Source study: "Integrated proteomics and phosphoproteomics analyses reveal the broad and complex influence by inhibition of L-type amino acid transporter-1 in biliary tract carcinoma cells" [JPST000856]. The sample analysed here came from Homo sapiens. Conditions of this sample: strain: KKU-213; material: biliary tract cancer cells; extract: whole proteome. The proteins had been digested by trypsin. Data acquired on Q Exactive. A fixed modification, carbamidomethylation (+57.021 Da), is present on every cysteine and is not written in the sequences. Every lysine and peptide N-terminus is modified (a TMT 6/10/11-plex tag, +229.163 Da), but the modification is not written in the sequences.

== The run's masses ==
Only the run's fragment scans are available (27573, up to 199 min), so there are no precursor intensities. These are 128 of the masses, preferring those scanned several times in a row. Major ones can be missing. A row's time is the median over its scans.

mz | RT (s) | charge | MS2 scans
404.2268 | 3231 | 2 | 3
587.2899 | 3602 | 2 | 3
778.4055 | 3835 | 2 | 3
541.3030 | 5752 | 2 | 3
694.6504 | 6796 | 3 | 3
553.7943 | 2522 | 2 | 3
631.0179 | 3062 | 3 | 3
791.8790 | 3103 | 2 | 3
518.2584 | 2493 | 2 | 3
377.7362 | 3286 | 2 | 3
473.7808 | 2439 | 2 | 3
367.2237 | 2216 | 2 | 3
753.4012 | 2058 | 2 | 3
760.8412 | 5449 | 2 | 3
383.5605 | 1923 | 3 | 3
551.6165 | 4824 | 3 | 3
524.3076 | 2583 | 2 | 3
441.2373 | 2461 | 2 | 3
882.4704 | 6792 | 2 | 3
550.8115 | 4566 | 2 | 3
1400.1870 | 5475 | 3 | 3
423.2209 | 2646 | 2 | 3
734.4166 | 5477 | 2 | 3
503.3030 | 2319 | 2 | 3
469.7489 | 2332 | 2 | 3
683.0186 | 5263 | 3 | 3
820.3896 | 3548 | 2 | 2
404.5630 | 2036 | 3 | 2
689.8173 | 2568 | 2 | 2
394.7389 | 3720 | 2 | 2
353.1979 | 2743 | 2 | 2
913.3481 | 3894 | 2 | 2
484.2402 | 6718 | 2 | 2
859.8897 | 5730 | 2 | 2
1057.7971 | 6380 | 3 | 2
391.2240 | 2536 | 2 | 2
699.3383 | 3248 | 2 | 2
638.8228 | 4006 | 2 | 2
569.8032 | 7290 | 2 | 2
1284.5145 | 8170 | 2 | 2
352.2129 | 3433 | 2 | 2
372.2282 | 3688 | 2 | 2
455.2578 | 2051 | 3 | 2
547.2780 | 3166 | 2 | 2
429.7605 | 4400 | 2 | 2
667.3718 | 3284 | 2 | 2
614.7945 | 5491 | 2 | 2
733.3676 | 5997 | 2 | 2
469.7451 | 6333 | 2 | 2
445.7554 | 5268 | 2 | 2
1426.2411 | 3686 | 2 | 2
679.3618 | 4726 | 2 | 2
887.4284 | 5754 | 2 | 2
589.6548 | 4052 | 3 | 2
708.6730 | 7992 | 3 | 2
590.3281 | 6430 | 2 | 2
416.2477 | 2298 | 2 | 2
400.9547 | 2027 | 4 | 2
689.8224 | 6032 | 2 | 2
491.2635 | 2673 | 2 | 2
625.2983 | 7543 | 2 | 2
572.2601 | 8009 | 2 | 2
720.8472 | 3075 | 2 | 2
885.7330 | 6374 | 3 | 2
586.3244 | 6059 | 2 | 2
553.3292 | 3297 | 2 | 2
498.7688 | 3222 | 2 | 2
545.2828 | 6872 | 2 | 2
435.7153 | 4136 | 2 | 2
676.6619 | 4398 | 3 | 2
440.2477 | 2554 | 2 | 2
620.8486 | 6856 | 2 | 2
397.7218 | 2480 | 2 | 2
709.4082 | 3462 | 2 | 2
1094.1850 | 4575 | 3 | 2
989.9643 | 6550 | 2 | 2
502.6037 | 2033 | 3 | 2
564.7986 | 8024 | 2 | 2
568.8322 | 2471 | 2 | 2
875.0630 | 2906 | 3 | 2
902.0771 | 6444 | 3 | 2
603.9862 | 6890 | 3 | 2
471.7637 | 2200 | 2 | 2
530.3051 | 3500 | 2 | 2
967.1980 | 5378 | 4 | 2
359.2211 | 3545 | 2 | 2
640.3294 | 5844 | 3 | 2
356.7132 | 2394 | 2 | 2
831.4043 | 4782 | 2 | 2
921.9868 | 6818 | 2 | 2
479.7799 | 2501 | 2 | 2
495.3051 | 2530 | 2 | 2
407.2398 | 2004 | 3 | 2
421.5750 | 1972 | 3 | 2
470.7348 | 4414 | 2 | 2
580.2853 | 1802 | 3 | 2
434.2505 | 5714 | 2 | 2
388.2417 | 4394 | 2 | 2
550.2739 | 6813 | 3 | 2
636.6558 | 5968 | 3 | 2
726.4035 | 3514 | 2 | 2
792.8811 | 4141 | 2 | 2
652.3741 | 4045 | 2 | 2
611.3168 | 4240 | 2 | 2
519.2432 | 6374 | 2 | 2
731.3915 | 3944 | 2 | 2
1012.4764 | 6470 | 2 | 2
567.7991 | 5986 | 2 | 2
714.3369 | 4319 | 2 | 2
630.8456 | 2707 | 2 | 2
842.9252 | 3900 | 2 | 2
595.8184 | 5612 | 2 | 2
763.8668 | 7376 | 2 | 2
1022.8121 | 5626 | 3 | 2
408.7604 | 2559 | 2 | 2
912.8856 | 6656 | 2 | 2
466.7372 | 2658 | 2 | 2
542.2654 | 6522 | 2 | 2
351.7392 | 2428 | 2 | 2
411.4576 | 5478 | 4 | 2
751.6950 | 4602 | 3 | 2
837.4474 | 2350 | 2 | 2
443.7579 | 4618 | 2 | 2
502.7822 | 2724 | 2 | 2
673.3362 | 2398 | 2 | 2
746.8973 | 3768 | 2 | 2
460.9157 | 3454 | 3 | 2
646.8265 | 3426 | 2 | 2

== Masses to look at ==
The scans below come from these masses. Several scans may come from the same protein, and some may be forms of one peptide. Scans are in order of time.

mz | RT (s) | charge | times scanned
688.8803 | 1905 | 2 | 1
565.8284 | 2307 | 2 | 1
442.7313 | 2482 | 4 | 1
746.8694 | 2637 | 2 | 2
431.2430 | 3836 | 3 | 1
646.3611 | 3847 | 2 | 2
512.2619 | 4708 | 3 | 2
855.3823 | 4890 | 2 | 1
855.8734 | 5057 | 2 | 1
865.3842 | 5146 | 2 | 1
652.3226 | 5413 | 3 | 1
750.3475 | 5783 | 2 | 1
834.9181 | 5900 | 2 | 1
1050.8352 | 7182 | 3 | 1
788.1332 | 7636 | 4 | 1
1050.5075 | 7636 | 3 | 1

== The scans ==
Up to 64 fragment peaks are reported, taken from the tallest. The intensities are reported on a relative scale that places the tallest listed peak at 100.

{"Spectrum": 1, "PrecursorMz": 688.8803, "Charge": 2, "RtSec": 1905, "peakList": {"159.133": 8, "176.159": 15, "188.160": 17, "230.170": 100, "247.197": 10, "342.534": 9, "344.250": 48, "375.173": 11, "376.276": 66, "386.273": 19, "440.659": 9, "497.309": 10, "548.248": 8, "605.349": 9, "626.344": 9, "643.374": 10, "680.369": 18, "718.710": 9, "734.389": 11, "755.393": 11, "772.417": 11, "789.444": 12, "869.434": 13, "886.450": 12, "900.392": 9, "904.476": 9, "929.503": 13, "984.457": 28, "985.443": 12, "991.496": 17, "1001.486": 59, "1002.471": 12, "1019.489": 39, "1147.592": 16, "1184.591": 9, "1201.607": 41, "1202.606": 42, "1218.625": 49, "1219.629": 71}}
Explained peaks: 376.276 (y1); 605.349 (y3); 734.389 (y4); 991.496 (y6); 386.273 (b1); 643.374 (b3); 772.417 (b4); 886.450 (b5); 1001.486 (b6); 497.309 (b2-NH3); 626.344 (b3-NH3); 755.393 (b4-NH3); 869.434 (b5-NH3); 984.457 (b6-NH3); 680.369 (p-NH3(2+)); 230.170 (intact tag)
Top hit: RQEENDK 0.99

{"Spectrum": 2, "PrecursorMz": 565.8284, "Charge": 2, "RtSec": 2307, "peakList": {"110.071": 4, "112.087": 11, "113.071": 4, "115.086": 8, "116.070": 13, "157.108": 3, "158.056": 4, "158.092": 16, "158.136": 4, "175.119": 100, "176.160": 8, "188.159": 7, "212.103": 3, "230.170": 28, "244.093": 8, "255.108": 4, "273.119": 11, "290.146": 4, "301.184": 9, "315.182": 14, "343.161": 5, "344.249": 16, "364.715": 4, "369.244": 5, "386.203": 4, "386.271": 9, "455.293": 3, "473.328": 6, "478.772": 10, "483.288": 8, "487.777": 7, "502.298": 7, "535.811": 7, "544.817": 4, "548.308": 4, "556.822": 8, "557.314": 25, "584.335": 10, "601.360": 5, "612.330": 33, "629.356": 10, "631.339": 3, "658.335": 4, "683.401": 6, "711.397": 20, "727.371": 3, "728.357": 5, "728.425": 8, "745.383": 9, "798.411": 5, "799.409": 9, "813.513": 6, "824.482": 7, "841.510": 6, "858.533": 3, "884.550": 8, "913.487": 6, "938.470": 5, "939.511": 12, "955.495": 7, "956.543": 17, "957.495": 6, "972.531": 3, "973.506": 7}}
Explained peaks: 175.119 (y1); 290.146 (y2); 502.298 (y4); 631.339 (y5); 745.383 (y6); 386.271 (b1); 629.356 (b3); 728.425 (b4); 364.715 (b4(2+)); 841.510 (b5); 956.543 (b6); 478.772 (b6(2+)); 157.108 (y1-H2O); 158.092 (y1-NH3); 273.119 (y2-NH3); 386.203 (y3-NH3); 727.371 (y6-H2O); 728.357 (y6-NH3); 483.288 (b2-NH3); 612.330 (b3-NH3); 711.397 (b4-NH3); 824.482 (b5-NH3); 939.511 (b6-NH3); 601.360 (a3); 813.513 (a5); 556.822 (p-H2O(2+)); 557.314 (p-NH3(2+)); 244.093 (NE internal); 343.161 (NEV internal); 112.087 (Imm-R-NH3); 230.170 (intact tag)
Top hit: RNEVLDR 0.99

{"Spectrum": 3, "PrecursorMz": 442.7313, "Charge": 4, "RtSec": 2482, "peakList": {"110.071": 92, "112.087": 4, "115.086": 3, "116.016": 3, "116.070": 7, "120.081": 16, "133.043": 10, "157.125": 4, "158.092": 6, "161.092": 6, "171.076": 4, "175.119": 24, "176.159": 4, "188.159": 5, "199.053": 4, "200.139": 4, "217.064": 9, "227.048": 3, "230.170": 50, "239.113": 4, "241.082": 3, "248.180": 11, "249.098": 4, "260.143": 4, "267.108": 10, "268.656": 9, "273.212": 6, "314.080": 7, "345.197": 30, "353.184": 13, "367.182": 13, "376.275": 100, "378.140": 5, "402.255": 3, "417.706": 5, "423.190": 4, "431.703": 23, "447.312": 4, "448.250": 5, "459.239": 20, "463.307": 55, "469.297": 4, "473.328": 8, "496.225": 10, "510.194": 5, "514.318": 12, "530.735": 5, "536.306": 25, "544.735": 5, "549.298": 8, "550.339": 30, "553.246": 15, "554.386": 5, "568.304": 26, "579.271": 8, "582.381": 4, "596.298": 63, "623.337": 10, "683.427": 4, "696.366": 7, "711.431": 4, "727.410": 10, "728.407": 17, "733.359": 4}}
Explained peaks: 376.275 (y1); 463.307 (y2); 550.339 (y3); 345.197 (b1); 459.239 (b2); 596.298 (b3); 733.359 (b4); 367.182 (b4(2+)); 431.703 (b5(2+)); 496.225 (b6(2+)); 553.246 (b7(2+)); 579.271 (b3-NH3); 423.190 (b5-NH3(2+)); 544.735 (b7-NH3(2+)); 568.304 (a3); 239.113 (HE-CO internal); 249.098 (HE-H2O internal); 267.108 (HE internal); 510.194 (HEEN internal); 110.071 (Imm-H); 230.170 (intact tag)
Top hit: N(+0.98)NHHEENISSK 0.95

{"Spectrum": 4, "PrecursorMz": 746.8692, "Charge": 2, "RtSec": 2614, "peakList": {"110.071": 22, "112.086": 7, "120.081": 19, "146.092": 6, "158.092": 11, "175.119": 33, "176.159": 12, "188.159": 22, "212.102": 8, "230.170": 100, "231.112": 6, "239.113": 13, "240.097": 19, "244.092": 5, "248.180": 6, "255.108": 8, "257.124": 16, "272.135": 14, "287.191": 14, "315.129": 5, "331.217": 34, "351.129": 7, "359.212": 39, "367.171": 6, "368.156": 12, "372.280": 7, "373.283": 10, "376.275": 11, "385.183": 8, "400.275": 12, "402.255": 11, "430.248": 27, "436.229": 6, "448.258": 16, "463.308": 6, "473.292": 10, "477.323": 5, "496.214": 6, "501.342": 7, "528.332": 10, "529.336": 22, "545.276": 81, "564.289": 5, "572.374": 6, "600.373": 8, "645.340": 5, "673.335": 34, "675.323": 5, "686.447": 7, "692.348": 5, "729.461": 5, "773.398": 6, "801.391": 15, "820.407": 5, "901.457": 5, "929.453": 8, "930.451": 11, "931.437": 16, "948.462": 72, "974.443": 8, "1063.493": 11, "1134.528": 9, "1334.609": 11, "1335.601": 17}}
Explained peaks: 175.119 (y1); 436.229 (y3); 564.289 (y4); 692.348 (y5); 820.407 (y6); 948.462 (y7); 1063.493 (y8); 1134.528 (y9); 359.212 (b1); 430.248 (b2); 545.276 (b3); 673.335 (b4); 801.391 (b5); 929.453 (b6); 158.092 (y1-NH3); 272.135 (y2-NH3); 675.323 (y5-NH3); 931.437 (y7-NH3); 331.217 (a1); 402.255 (a2); 645.340 (a4); 773.398 (a5); 901.457 (a6); 244.092 (N(+0.98)Q internal); 257.124 (QQ internal); 315.129 (AN(+0.98)Q internal); 385.183 (QQQ internal); 112.086 (Imm-R-NH3); 120.081 (Imm-F); 230.170 (intact tag)
Top hit: EAN(+0.98)QQQQFNR 0.99

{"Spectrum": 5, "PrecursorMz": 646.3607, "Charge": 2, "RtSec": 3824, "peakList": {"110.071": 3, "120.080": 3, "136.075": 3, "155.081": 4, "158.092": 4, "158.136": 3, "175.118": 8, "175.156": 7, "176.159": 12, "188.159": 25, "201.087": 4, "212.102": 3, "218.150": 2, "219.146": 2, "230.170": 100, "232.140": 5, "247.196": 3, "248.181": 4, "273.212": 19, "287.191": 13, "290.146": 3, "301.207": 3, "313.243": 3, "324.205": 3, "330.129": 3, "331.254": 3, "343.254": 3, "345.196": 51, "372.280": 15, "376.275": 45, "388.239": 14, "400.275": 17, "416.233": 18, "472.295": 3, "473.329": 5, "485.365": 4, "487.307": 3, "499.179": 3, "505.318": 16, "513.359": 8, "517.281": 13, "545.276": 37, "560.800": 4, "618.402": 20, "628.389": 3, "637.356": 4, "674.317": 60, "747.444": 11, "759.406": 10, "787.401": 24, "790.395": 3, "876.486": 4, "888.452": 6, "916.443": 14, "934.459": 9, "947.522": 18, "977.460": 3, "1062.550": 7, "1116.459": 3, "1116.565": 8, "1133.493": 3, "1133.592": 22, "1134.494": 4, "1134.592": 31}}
Explained peaks: 376.275 (y1); 505.318 (y2); 618.402 (y3); 747.444 (y4); 876.486 (y5); 947.522 (y6); 345.196 (b1); 416.233 (b2); 545.276 (b3); 674.317 (b4); 787.401 (b5); 916.443 (b6); 487.307 (y2-H2O); 388.239 (a2); 517.281 (a3); 759.406 (a5); 888.452 (a6); 637.356 (p-H2O(2+)); 201.087 (AE internal); 330.129 (AEE internal); 230.170 (intact tag)
Top hit: DAEELEK 0.99

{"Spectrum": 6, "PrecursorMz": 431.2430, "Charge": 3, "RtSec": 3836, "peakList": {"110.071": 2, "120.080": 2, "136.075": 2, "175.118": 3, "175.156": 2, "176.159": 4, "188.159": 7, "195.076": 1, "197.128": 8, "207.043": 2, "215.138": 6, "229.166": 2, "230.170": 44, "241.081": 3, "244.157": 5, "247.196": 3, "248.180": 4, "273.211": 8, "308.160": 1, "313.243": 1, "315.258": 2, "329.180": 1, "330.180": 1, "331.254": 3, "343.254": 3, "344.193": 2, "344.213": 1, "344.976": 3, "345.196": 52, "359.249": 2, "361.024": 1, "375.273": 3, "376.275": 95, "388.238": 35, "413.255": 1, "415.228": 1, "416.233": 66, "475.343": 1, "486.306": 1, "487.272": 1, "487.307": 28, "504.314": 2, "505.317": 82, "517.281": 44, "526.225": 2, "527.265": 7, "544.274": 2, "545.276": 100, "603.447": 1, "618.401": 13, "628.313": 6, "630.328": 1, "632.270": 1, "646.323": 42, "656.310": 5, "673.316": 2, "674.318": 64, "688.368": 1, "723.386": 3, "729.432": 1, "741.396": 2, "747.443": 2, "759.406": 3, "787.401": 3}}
The same neutral mass as scan 5, at another charge and at about the same time. The peaks in common include scan 5's b2, b3, b4, b5, y1, y2, y3 and y4.
Explained peaks: 376.275 (y1); 505.317 (y2); 618.401 (y3); 747.443 (y4); 345.196 (b1); 416.233 (b2); 545.276 (b3); 674.318 (b4); 787.401 (b5); 359.249 (y1-NH3); 487.307 (y2-H2O); 244.157 (y2-H2O(2+)); 729.432 (y4-H2O); 527.265 (b3-H2O); 656.310 (b4-H2O); 388.238 (a2); 517.281 (a3); 646.323 (a4); 759.406 (a5); 230.170 (intact tag)
Top hit: DAEELEK 0.99

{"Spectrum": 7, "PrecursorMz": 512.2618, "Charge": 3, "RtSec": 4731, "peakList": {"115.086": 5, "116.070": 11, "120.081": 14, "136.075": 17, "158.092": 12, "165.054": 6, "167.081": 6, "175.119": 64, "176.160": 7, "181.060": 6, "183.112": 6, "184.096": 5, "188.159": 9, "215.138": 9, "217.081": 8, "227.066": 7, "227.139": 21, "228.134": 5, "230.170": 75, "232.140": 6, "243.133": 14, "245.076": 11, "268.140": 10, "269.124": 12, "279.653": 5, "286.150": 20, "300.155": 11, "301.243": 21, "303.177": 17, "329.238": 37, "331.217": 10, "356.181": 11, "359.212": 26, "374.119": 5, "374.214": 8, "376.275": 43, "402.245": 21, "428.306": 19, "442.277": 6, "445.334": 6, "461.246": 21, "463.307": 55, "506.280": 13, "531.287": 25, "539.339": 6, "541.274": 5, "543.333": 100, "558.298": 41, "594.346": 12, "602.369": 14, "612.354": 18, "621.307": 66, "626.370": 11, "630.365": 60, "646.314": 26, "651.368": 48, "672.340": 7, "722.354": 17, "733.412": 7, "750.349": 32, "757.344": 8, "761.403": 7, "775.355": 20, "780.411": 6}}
Explained peaks: 175.119 (y1); 303.177 (y2); 374.214 (y3); 461.246 (y4); 558.298 (y5); 279.653 (y5(2+)); 672.340 (y6); 359.212 (b1); 506.280 (b2); 621.307 (b3); 750.349 (b4); 158.092 (y1-NH3); 286.150 (y2-NH3); 541.274 (y5-NH3); 331.217 (a1); 722.354 (a4); 120.081 (Imm-F); 230.170 (intact tag)
Top hit: EFDELNPSAQR 0.99

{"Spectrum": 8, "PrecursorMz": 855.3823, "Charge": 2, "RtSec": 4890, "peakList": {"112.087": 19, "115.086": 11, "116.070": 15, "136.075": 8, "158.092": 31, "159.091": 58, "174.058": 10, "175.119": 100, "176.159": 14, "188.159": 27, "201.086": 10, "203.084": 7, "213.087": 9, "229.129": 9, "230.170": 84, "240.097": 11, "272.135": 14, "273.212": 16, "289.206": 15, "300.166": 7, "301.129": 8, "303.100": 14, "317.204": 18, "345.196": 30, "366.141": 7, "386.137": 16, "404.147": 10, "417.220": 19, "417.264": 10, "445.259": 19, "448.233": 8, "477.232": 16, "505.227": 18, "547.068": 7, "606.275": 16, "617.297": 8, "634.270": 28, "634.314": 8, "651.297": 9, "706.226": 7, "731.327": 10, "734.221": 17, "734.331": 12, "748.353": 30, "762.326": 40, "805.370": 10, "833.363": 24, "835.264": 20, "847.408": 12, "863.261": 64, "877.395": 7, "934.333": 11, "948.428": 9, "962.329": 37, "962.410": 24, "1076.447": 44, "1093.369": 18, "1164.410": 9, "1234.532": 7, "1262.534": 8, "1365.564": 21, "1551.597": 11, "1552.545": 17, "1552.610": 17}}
Explained peaks: 175.119 (y1); 448.233 (y4); 634.314 (y5); 748.353 (y6); 877.395 (y7); 948.428 (y8); 1365.564 (y11); 345.196 (b1); 505.227 (b2); 634.270 (b3); 762.326 (b4); 833.363 (b5); 962.410 (b6); 1076.447 (b7); 1262.534 (b8); 158.092 (y1-NH3); 229.129 (y2-NH3); 300.166 (y3-NH3); 731.327 (y6-NH3); 317.204 (a1); 477.232 (a2); 606.275 (a3); 734.331 (a4); 805.370 (a5); 1234.532 (a8); 201.086 (AE internal); 203.084 (MA internal); 301.129 (NW internal); 112.087 (Imm-R-NH3); 159.091 (Imm-W); 230.170 (intact tag)
Top hit: DCEQAENWMAAR 0.99

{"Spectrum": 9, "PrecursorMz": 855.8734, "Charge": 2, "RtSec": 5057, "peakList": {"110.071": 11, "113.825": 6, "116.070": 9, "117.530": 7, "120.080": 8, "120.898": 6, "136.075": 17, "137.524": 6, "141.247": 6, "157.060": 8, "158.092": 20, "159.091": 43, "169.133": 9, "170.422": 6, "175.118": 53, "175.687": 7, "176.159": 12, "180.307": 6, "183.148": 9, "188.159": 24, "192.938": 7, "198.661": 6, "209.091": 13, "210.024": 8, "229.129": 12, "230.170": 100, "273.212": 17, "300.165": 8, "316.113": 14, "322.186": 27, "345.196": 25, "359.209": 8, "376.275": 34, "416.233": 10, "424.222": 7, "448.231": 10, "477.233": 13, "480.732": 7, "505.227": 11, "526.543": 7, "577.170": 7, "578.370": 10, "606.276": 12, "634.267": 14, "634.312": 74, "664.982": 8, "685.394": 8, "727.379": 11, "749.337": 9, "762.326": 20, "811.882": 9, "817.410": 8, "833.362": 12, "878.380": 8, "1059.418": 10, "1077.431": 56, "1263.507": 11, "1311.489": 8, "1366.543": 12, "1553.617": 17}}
Compared with scan 8, the neutral mass is about 0.98 Da heavier. The peaks in common include that scan's b1, b2, b3, b4, b5, y1, y4 and y5. Moved by the same mass: scan 8's b7 to 1077.431, b8 to 1263.507, y6 to 749.337, y7 to 878.380, y11 to 1366.543.
Explained peaks: 175.118 (y1); 448.231 (y4); 634.312 (y5); 749.337 (y6); 878.380 (y7); 1366.543 (y11); 345.196 (b1); 505.227 (b2); 634.267 (b3); 762.326 (b4); 833.362 (b5); 1077.431 (b7); 1263.507 (b8); 158.092 (y1-NH3); 229.129 (y2-NH3); 300.165 (y3-NH3); 1059.418 (b7-H2O); 477.233 (a2); 606.276 (a3); 316.113 (AEN(+0.98) internal); 159.091 (Imm-W); 230.170 (intact tag)
Top hit: DCEQAEN(+0.98)WMAAR 0.99

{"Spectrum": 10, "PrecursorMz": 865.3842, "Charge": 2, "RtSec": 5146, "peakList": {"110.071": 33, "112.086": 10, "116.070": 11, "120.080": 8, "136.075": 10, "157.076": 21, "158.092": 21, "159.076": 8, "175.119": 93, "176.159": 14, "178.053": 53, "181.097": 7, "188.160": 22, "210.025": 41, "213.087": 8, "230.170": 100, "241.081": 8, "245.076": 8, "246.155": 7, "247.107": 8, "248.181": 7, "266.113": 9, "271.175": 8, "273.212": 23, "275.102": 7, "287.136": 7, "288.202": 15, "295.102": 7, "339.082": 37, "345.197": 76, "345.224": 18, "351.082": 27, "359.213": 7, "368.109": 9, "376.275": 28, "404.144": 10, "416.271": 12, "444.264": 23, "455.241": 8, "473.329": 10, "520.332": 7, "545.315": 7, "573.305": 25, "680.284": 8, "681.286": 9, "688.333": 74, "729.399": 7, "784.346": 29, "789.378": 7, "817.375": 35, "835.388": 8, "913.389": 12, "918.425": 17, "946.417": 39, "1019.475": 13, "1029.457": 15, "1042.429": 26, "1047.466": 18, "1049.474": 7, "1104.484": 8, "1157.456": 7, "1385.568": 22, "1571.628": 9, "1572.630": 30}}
Explained peaks: 784.346 (y5); 913.389 (y6); 1042.429 (y7); 1157.456 (y8); 1385.568 (y10); 345.197 (b1); 444.264 (b2); 573.305 (b3); 688.333 (b4); 817.375 (b5); 946.417 (b6); 287.136 (y2-NH3); 1029.457 (b7-H3PO4); 416.271 (a2); 545.315 (a3); 789.378 (a5); 918.425 (a6); 112.086 (Imm-R-NH3); 230.170 (intact tag)
Top hit: DVEDEET(+79.97)WIRE 0.90

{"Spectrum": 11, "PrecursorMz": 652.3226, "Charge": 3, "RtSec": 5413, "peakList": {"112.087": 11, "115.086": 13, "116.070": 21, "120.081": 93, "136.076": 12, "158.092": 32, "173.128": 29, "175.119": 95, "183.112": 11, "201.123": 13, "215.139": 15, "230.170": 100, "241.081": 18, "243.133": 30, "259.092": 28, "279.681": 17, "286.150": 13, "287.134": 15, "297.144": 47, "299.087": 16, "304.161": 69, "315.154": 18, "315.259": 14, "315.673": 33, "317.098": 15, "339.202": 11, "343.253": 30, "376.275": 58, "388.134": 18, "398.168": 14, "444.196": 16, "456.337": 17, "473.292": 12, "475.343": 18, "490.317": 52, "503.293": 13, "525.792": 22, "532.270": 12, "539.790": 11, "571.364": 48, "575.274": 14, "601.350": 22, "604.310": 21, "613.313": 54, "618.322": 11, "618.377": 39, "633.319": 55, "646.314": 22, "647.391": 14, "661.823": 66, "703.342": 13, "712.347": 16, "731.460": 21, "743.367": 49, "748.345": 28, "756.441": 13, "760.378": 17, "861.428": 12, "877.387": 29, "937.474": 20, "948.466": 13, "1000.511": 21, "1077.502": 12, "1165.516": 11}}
Explained peaks: 175.119 (y1); 304.161 (y2); 532.270 (y4); 633.319 (y5); 748.345 (y6); 877.387 (y7); 1077.502 (y9); 315.673 (b3(2+)); 539.790 (b7(2+)); 604.310 (b8(2+)); 661.823 (b9(2+)); 712.347 (b10(2+)); 158.092 (y1-NH3); 286.150 (y2-H2O); 287.134 (y2-NH3); 613.313 (b3-NH3); 760.378 (b4-NH3); 861.428 (b5-NH3); 948.466 (b6-NH3); 703.342 (b10-H2O(2+)); 646.314 (p-H2O(3+)); 173.128 (SL-CO internal); 183.112 (SL-H2O internal); 201.123 (SL internal); 215.139 (LE-CO internal); 241.081 (EE-H2O internal); 243.133 (LE internal); 259.092 (EE internal); 112.087 (Imm-R-NH3); 120.081 (Imm-F); 230.170 (intact tag)
Top hit: ERDFTSLEN(+0.98)TVEER 0.99

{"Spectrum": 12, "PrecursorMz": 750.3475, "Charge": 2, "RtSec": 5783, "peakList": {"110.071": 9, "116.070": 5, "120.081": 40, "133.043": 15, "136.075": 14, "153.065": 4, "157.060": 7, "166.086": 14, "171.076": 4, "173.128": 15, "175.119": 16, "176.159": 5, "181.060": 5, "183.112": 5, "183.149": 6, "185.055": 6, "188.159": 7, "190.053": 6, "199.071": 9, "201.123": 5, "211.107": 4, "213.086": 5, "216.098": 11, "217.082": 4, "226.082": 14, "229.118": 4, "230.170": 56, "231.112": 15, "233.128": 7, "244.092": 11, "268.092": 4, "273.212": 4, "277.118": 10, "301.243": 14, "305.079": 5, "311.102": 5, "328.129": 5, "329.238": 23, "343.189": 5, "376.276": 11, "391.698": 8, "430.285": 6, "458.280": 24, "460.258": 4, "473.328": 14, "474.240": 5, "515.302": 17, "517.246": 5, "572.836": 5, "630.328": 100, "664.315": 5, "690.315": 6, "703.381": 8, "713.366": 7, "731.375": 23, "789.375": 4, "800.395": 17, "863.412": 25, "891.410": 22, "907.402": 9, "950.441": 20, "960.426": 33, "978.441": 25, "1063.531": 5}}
Explained peaks: 166.086 (y1); 329.238 (b1); 458.280 (b2); 515.302 (b3); 630.328 (b4); 731.375 (b5); 891.410 (b6); 978.441 (b7); 277.118 (y2-H2O); 713.366 (b5-H2O); 960.426 (b7-H2O); 301.243 (a1); 430.285 (a2); 703.381 (a5); 863.412 (a6); 950.441 (a7); 173.128 (SL-CO internal); 183.112 (SL-H2O internal); 199.071 (DT-H2O internal); 201.123 (SL internal); 216.098 (NE-CO internal); 217.082 (DT internal); 226.082 (NE-H2O internal); 244.092 (NE internal); 120.081 (Imm-F); 133.043 (Imm-C(cam)); 230.170 (intact tag)
Top hit: VEGDTCSLNEF 0.99

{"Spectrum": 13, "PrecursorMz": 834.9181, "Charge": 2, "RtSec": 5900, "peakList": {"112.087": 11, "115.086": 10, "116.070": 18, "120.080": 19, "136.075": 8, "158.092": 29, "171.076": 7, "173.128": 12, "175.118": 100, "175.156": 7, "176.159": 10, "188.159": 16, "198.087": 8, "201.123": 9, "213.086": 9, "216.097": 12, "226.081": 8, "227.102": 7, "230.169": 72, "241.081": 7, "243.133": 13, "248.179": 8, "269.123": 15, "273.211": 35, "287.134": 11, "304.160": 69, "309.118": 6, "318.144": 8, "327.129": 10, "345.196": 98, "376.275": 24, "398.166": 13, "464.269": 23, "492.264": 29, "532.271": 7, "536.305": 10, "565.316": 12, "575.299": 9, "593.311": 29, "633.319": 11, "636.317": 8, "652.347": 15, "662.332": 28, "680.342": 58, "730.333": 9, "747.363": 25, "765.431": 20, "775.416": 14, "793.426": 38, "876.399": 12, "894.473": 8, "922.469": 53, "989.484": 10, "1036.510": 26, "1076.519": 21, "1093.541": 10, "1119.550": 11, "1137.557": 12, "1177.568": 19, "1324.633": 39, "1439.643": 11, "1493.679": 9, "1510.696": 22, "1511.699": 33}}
Against scan 11, the neutral mass is about 286.12 Da lighter. The peaks in common include that scan's y1, y2, y4 and y5.
Explained peaks: 175.118 (y1); 304.160 (y2); 532.271 (y4); 633.319 (y5); 747.363 (y6); 876.399 (y7); 989.484 (y8); 1076.519 (y9); 1177.568 (y10); 1324.633 (y11); 345.196 (b1); 492.264 (b2); 593.311 (b3); 680.342 (b4); 793.426 (b5); 922.469 (b6); 1036.510 (b7); 1137.557 (b8); 158.092 (y1-NH3); 287.134 (y2-NH3); 730.333 (y6-NH3); 575.299 (b3-H2O); 662.332 (b4-H2O); 775.416 (b5-H2O); 1119.550 (b8-H2O); 464.269 (a2); 565.316 (a3); 652.347 (a4); 765.431 (a5); 894.473 (a6); 173.128 (SL-CO internal); 198.087 (NT-H2O internal); 201.123 (SL internal); 216.097 (NT internal); 243.133 (LE internal); 112.087 (Imm-R-NH3); 120.080 (Imm-F); 230.169 (intact tag)
Top hit: DFTSLENTVEER 0.99

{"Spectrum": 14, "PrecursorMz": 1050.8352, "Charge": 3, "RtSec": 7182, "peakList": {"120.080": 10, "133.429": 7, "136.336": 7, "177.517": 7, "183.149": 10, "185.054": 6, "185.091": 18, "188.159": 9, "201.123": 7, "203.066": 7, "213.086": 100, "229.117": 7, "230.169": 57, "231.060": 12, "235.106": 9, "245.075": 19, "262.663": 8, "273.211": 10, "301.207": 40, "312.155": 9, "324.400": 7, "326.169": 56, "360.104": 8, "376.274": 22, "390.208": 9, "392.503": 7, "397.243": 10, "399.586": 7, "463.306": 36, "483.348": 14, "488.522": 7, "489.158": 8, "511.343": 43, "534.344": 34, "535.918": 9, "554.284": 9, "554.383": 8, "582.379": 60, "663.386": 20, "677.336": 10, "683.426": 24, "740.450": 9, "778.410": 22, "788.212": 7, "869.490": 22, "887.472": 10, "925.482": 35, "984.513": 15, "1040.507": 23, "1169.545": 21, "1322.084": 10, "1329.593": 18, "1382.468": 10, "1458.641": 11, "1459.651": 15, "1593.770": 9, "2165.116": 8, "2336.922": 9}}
Explained peaks: 376.274 (y1); 463.306 (y2); 534.344 (y3); 663.386 (y4); 778.410 (y5); 925.482 (y6); 1040.507 (y7); 1169.545 (y8); 1593.770 (y12); 301.207 (b1); 511.343 (b3); 582.379 (b4); 683.426 (b5); 740.450 (b6); 869.490 (b7); 984.513 (b8); 1329.593 (b11); 1458.641 (b12); 273.211 (a1); 483.348 (a3); 554.383 (a4); 185.091 (PD-CO internal); 201.123 (EV-CO internal); 203.066 (DD-CO internal); 213.086 (PD internal); 229.117 (EV internal); 231.060 (DD internal); 245.075 (ED internal); 312.155 (VPD internal); 326.169 (EVP internal); 360.104 (EDD internal); 554.284 (PDLVE internal); 120.080 (Imm-F); 230.169 (intact tag); 1459.651 (b12 iso1)
Top hit: APLATGEDDDDEVPDLVEN(+0.98)FDEASK 0.99

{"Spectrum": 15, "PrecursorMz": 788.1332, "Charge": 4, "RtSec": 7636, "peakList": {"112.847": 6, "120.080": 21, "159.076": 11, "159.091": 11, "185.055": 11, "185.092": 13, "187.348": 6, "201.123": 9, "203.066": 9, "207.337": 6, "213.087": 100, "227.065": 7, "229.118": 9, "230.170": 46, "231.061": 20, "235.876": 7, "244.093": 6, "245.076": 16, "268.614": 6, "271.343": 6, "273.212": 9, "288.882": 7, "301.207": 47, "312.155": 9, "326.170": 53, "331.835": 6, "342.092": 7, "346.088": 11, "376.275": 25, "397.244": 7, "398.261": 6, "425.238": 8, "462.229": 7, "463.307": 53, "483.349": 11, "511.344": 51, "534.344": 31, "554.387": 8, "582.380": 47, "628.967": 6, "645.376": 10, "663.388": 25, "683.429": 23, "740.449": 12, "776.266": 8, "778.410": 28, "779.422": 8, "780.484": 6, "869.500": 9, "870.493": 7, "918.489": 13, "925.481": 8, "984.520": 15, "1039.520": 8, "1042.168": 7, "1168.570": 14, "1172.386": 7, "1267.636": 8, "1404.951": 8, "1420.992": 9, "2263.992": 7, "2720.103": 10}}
Relative to scan 14, this peptide measures about 0.98 Da lighter. The peaks in common include that scan's b7, b8, y1, y2, y3, y4, y5 and y6. Shifted by that mass: scan 14's y7 to 1039.520, y8 to 1168.570.
Explained peaks: 376.275 (y1); 463.307 (y2); 534.344 (y3); 663.388 (y4); 778.410 (y5); 925.481 (y6); 1039.520 (y7); 1168.570 (y8); 1267.636 (y9); 301.207 (b1); 398.261 (b2); 511.344 (b3); 582.380 (b4); 683.429 (b5); 740.449 (b6); 869.500 (b7); 984.520 (b8); 645.376 (y4-H2O); 2263.992 (y18-NH3); 273.212 (a1); 483.349 (a3); 554.387 (a4); 159.076 (TG internal); 185.092 (PD-CO internal); 201.123 (EV-CO internal); 203.066 (DD-CO internal); 213.087 (PD internal); 227.065 (ED-H2O internal); 229.118 (EV internal); 231.061 (DD internal); 244.093 (EN internal); 245.076 (ED internal); 312.155 (VPD internal); 326.170 (EVP internal); 346.088 (DDD internal); 425.238 (VPDL internal); 120.080 (Imm-F); 230.170 (intact tag)
Top hit: APLATGEDDDDEVPDLVENFDEASK 0.99

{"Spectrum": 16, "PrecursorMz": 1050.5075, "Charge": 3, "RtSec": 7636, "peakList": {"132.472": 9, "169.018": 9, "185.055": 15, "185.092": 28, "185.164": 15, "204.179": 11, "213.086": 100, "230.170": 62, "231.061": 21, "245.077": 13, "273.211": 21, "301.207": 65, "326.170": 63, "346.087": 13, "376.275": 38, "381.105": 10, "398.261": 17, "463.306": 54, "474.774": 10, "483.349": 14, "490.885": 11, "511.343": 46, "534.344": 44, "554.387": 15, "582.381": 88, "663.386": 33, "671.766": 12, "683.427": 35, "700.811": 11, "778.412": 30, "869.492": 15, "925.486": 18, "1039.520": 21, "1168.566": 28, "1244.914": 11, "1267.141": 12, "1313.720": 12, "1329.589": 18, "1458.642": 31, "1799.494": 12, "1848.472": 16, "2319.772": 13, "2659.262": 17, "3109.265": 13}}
Same neutral mass as scan 15, at another charge and at about the same time. The peaks in common include scan 15's y1, y2, y3, y4, y5, y6, y7 and y8.
Explained peaks: 376.275 (y1); 463.306 (y2); 534.344 (y3); 663.386 (y4); 778.412 (y5); 925.486 (y6); 1039.520 (y7); 1168.566 (y8); 301.207 (b1); 398.261 (b2); 511.343 (b3); 582.381 (b4); 683.427 (b5); 869.492 (b7); 1329.589 (b11); 1458.642 (b12); 273.211 (a1); 483.349 (a3); 554.387 (a4); 185.092 (PD-CO internal); 213.086 (PD internal); 231.061 (DD internal); 245.077 (ED internal); 326.170 (EVP internal); 346.087 (DDD internal); 230.170 (intact tag)
Top hit: APLATGEDDDDEVPDLVENFDEASK 0.99

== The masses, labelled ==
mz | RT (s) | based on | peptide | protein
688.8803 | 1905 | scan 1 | RQEENDK | SPTAN1
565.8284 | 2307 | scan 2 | RNEVLDR | SPTAN1
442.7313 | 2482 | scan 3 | N(+0.98)NHHEENISSK | SPTAN1
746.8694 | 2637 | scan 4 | EAN(+0.98)QQQQFNR | SPTAN1
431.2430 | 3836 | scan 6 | DAEELEK | SPTAN1
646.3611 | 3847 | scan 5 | DAEELEK | SPTAN1
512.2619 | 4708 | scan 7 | EFDELNPSAQR | ATP2A2
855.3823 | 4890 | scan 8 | DCEQAENWMAAR | SPTAN1
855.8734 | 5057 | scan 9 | DCEQAEN(+0.98)WMAAR | SPTAN1
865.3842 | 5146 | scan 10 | DVEDEET(+79.97)WIRE | SPTAN1
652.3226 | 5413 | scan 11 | ERDFTSLEN(+0.98)TVEER | CKAP4
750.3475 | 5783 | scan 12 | VEGDTCSLNEF | ATP2A2
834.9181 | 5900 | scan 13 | DFTSLENTVEER | CKAP4
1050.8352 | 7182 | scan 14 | APLATGEDDDDEVPDLVEN(+0.98)FDEASK | BTF3
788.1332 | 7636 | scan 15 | APLATGEDDDDEVPDLVENFDEASK | BTF3
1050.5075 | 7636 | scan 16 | APLATGEDDDDEVPDLVENFDEASK | BTF3

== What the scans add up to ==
- Scans 1, 2, 3, 4, 5, 6, 8, 9 and 10: 7 peptides of Spectrin alpha chain, non-erythrocytic 1 (SPTAN1, Q13813). These scans cover residues 52-58, 676-685, 792-802, 1453-1464, 1526-1532, 1940-1950 and 2199-2205 of its 2472 residues.
- Scans 7 and 12: 2 peptides of Sarcoplasmic/endoplasmic reticulum calcium ATPase 2 (ATP2A2, P16615). These scans cover residues 372-382 and 656-666 of its 1042 residues.
- Scans 11 and 13: 2 peptides of Cytoskeleton-associated protein 4 (CKAP4, Q07065). These scans cover residues 227-240 of its 602 residues.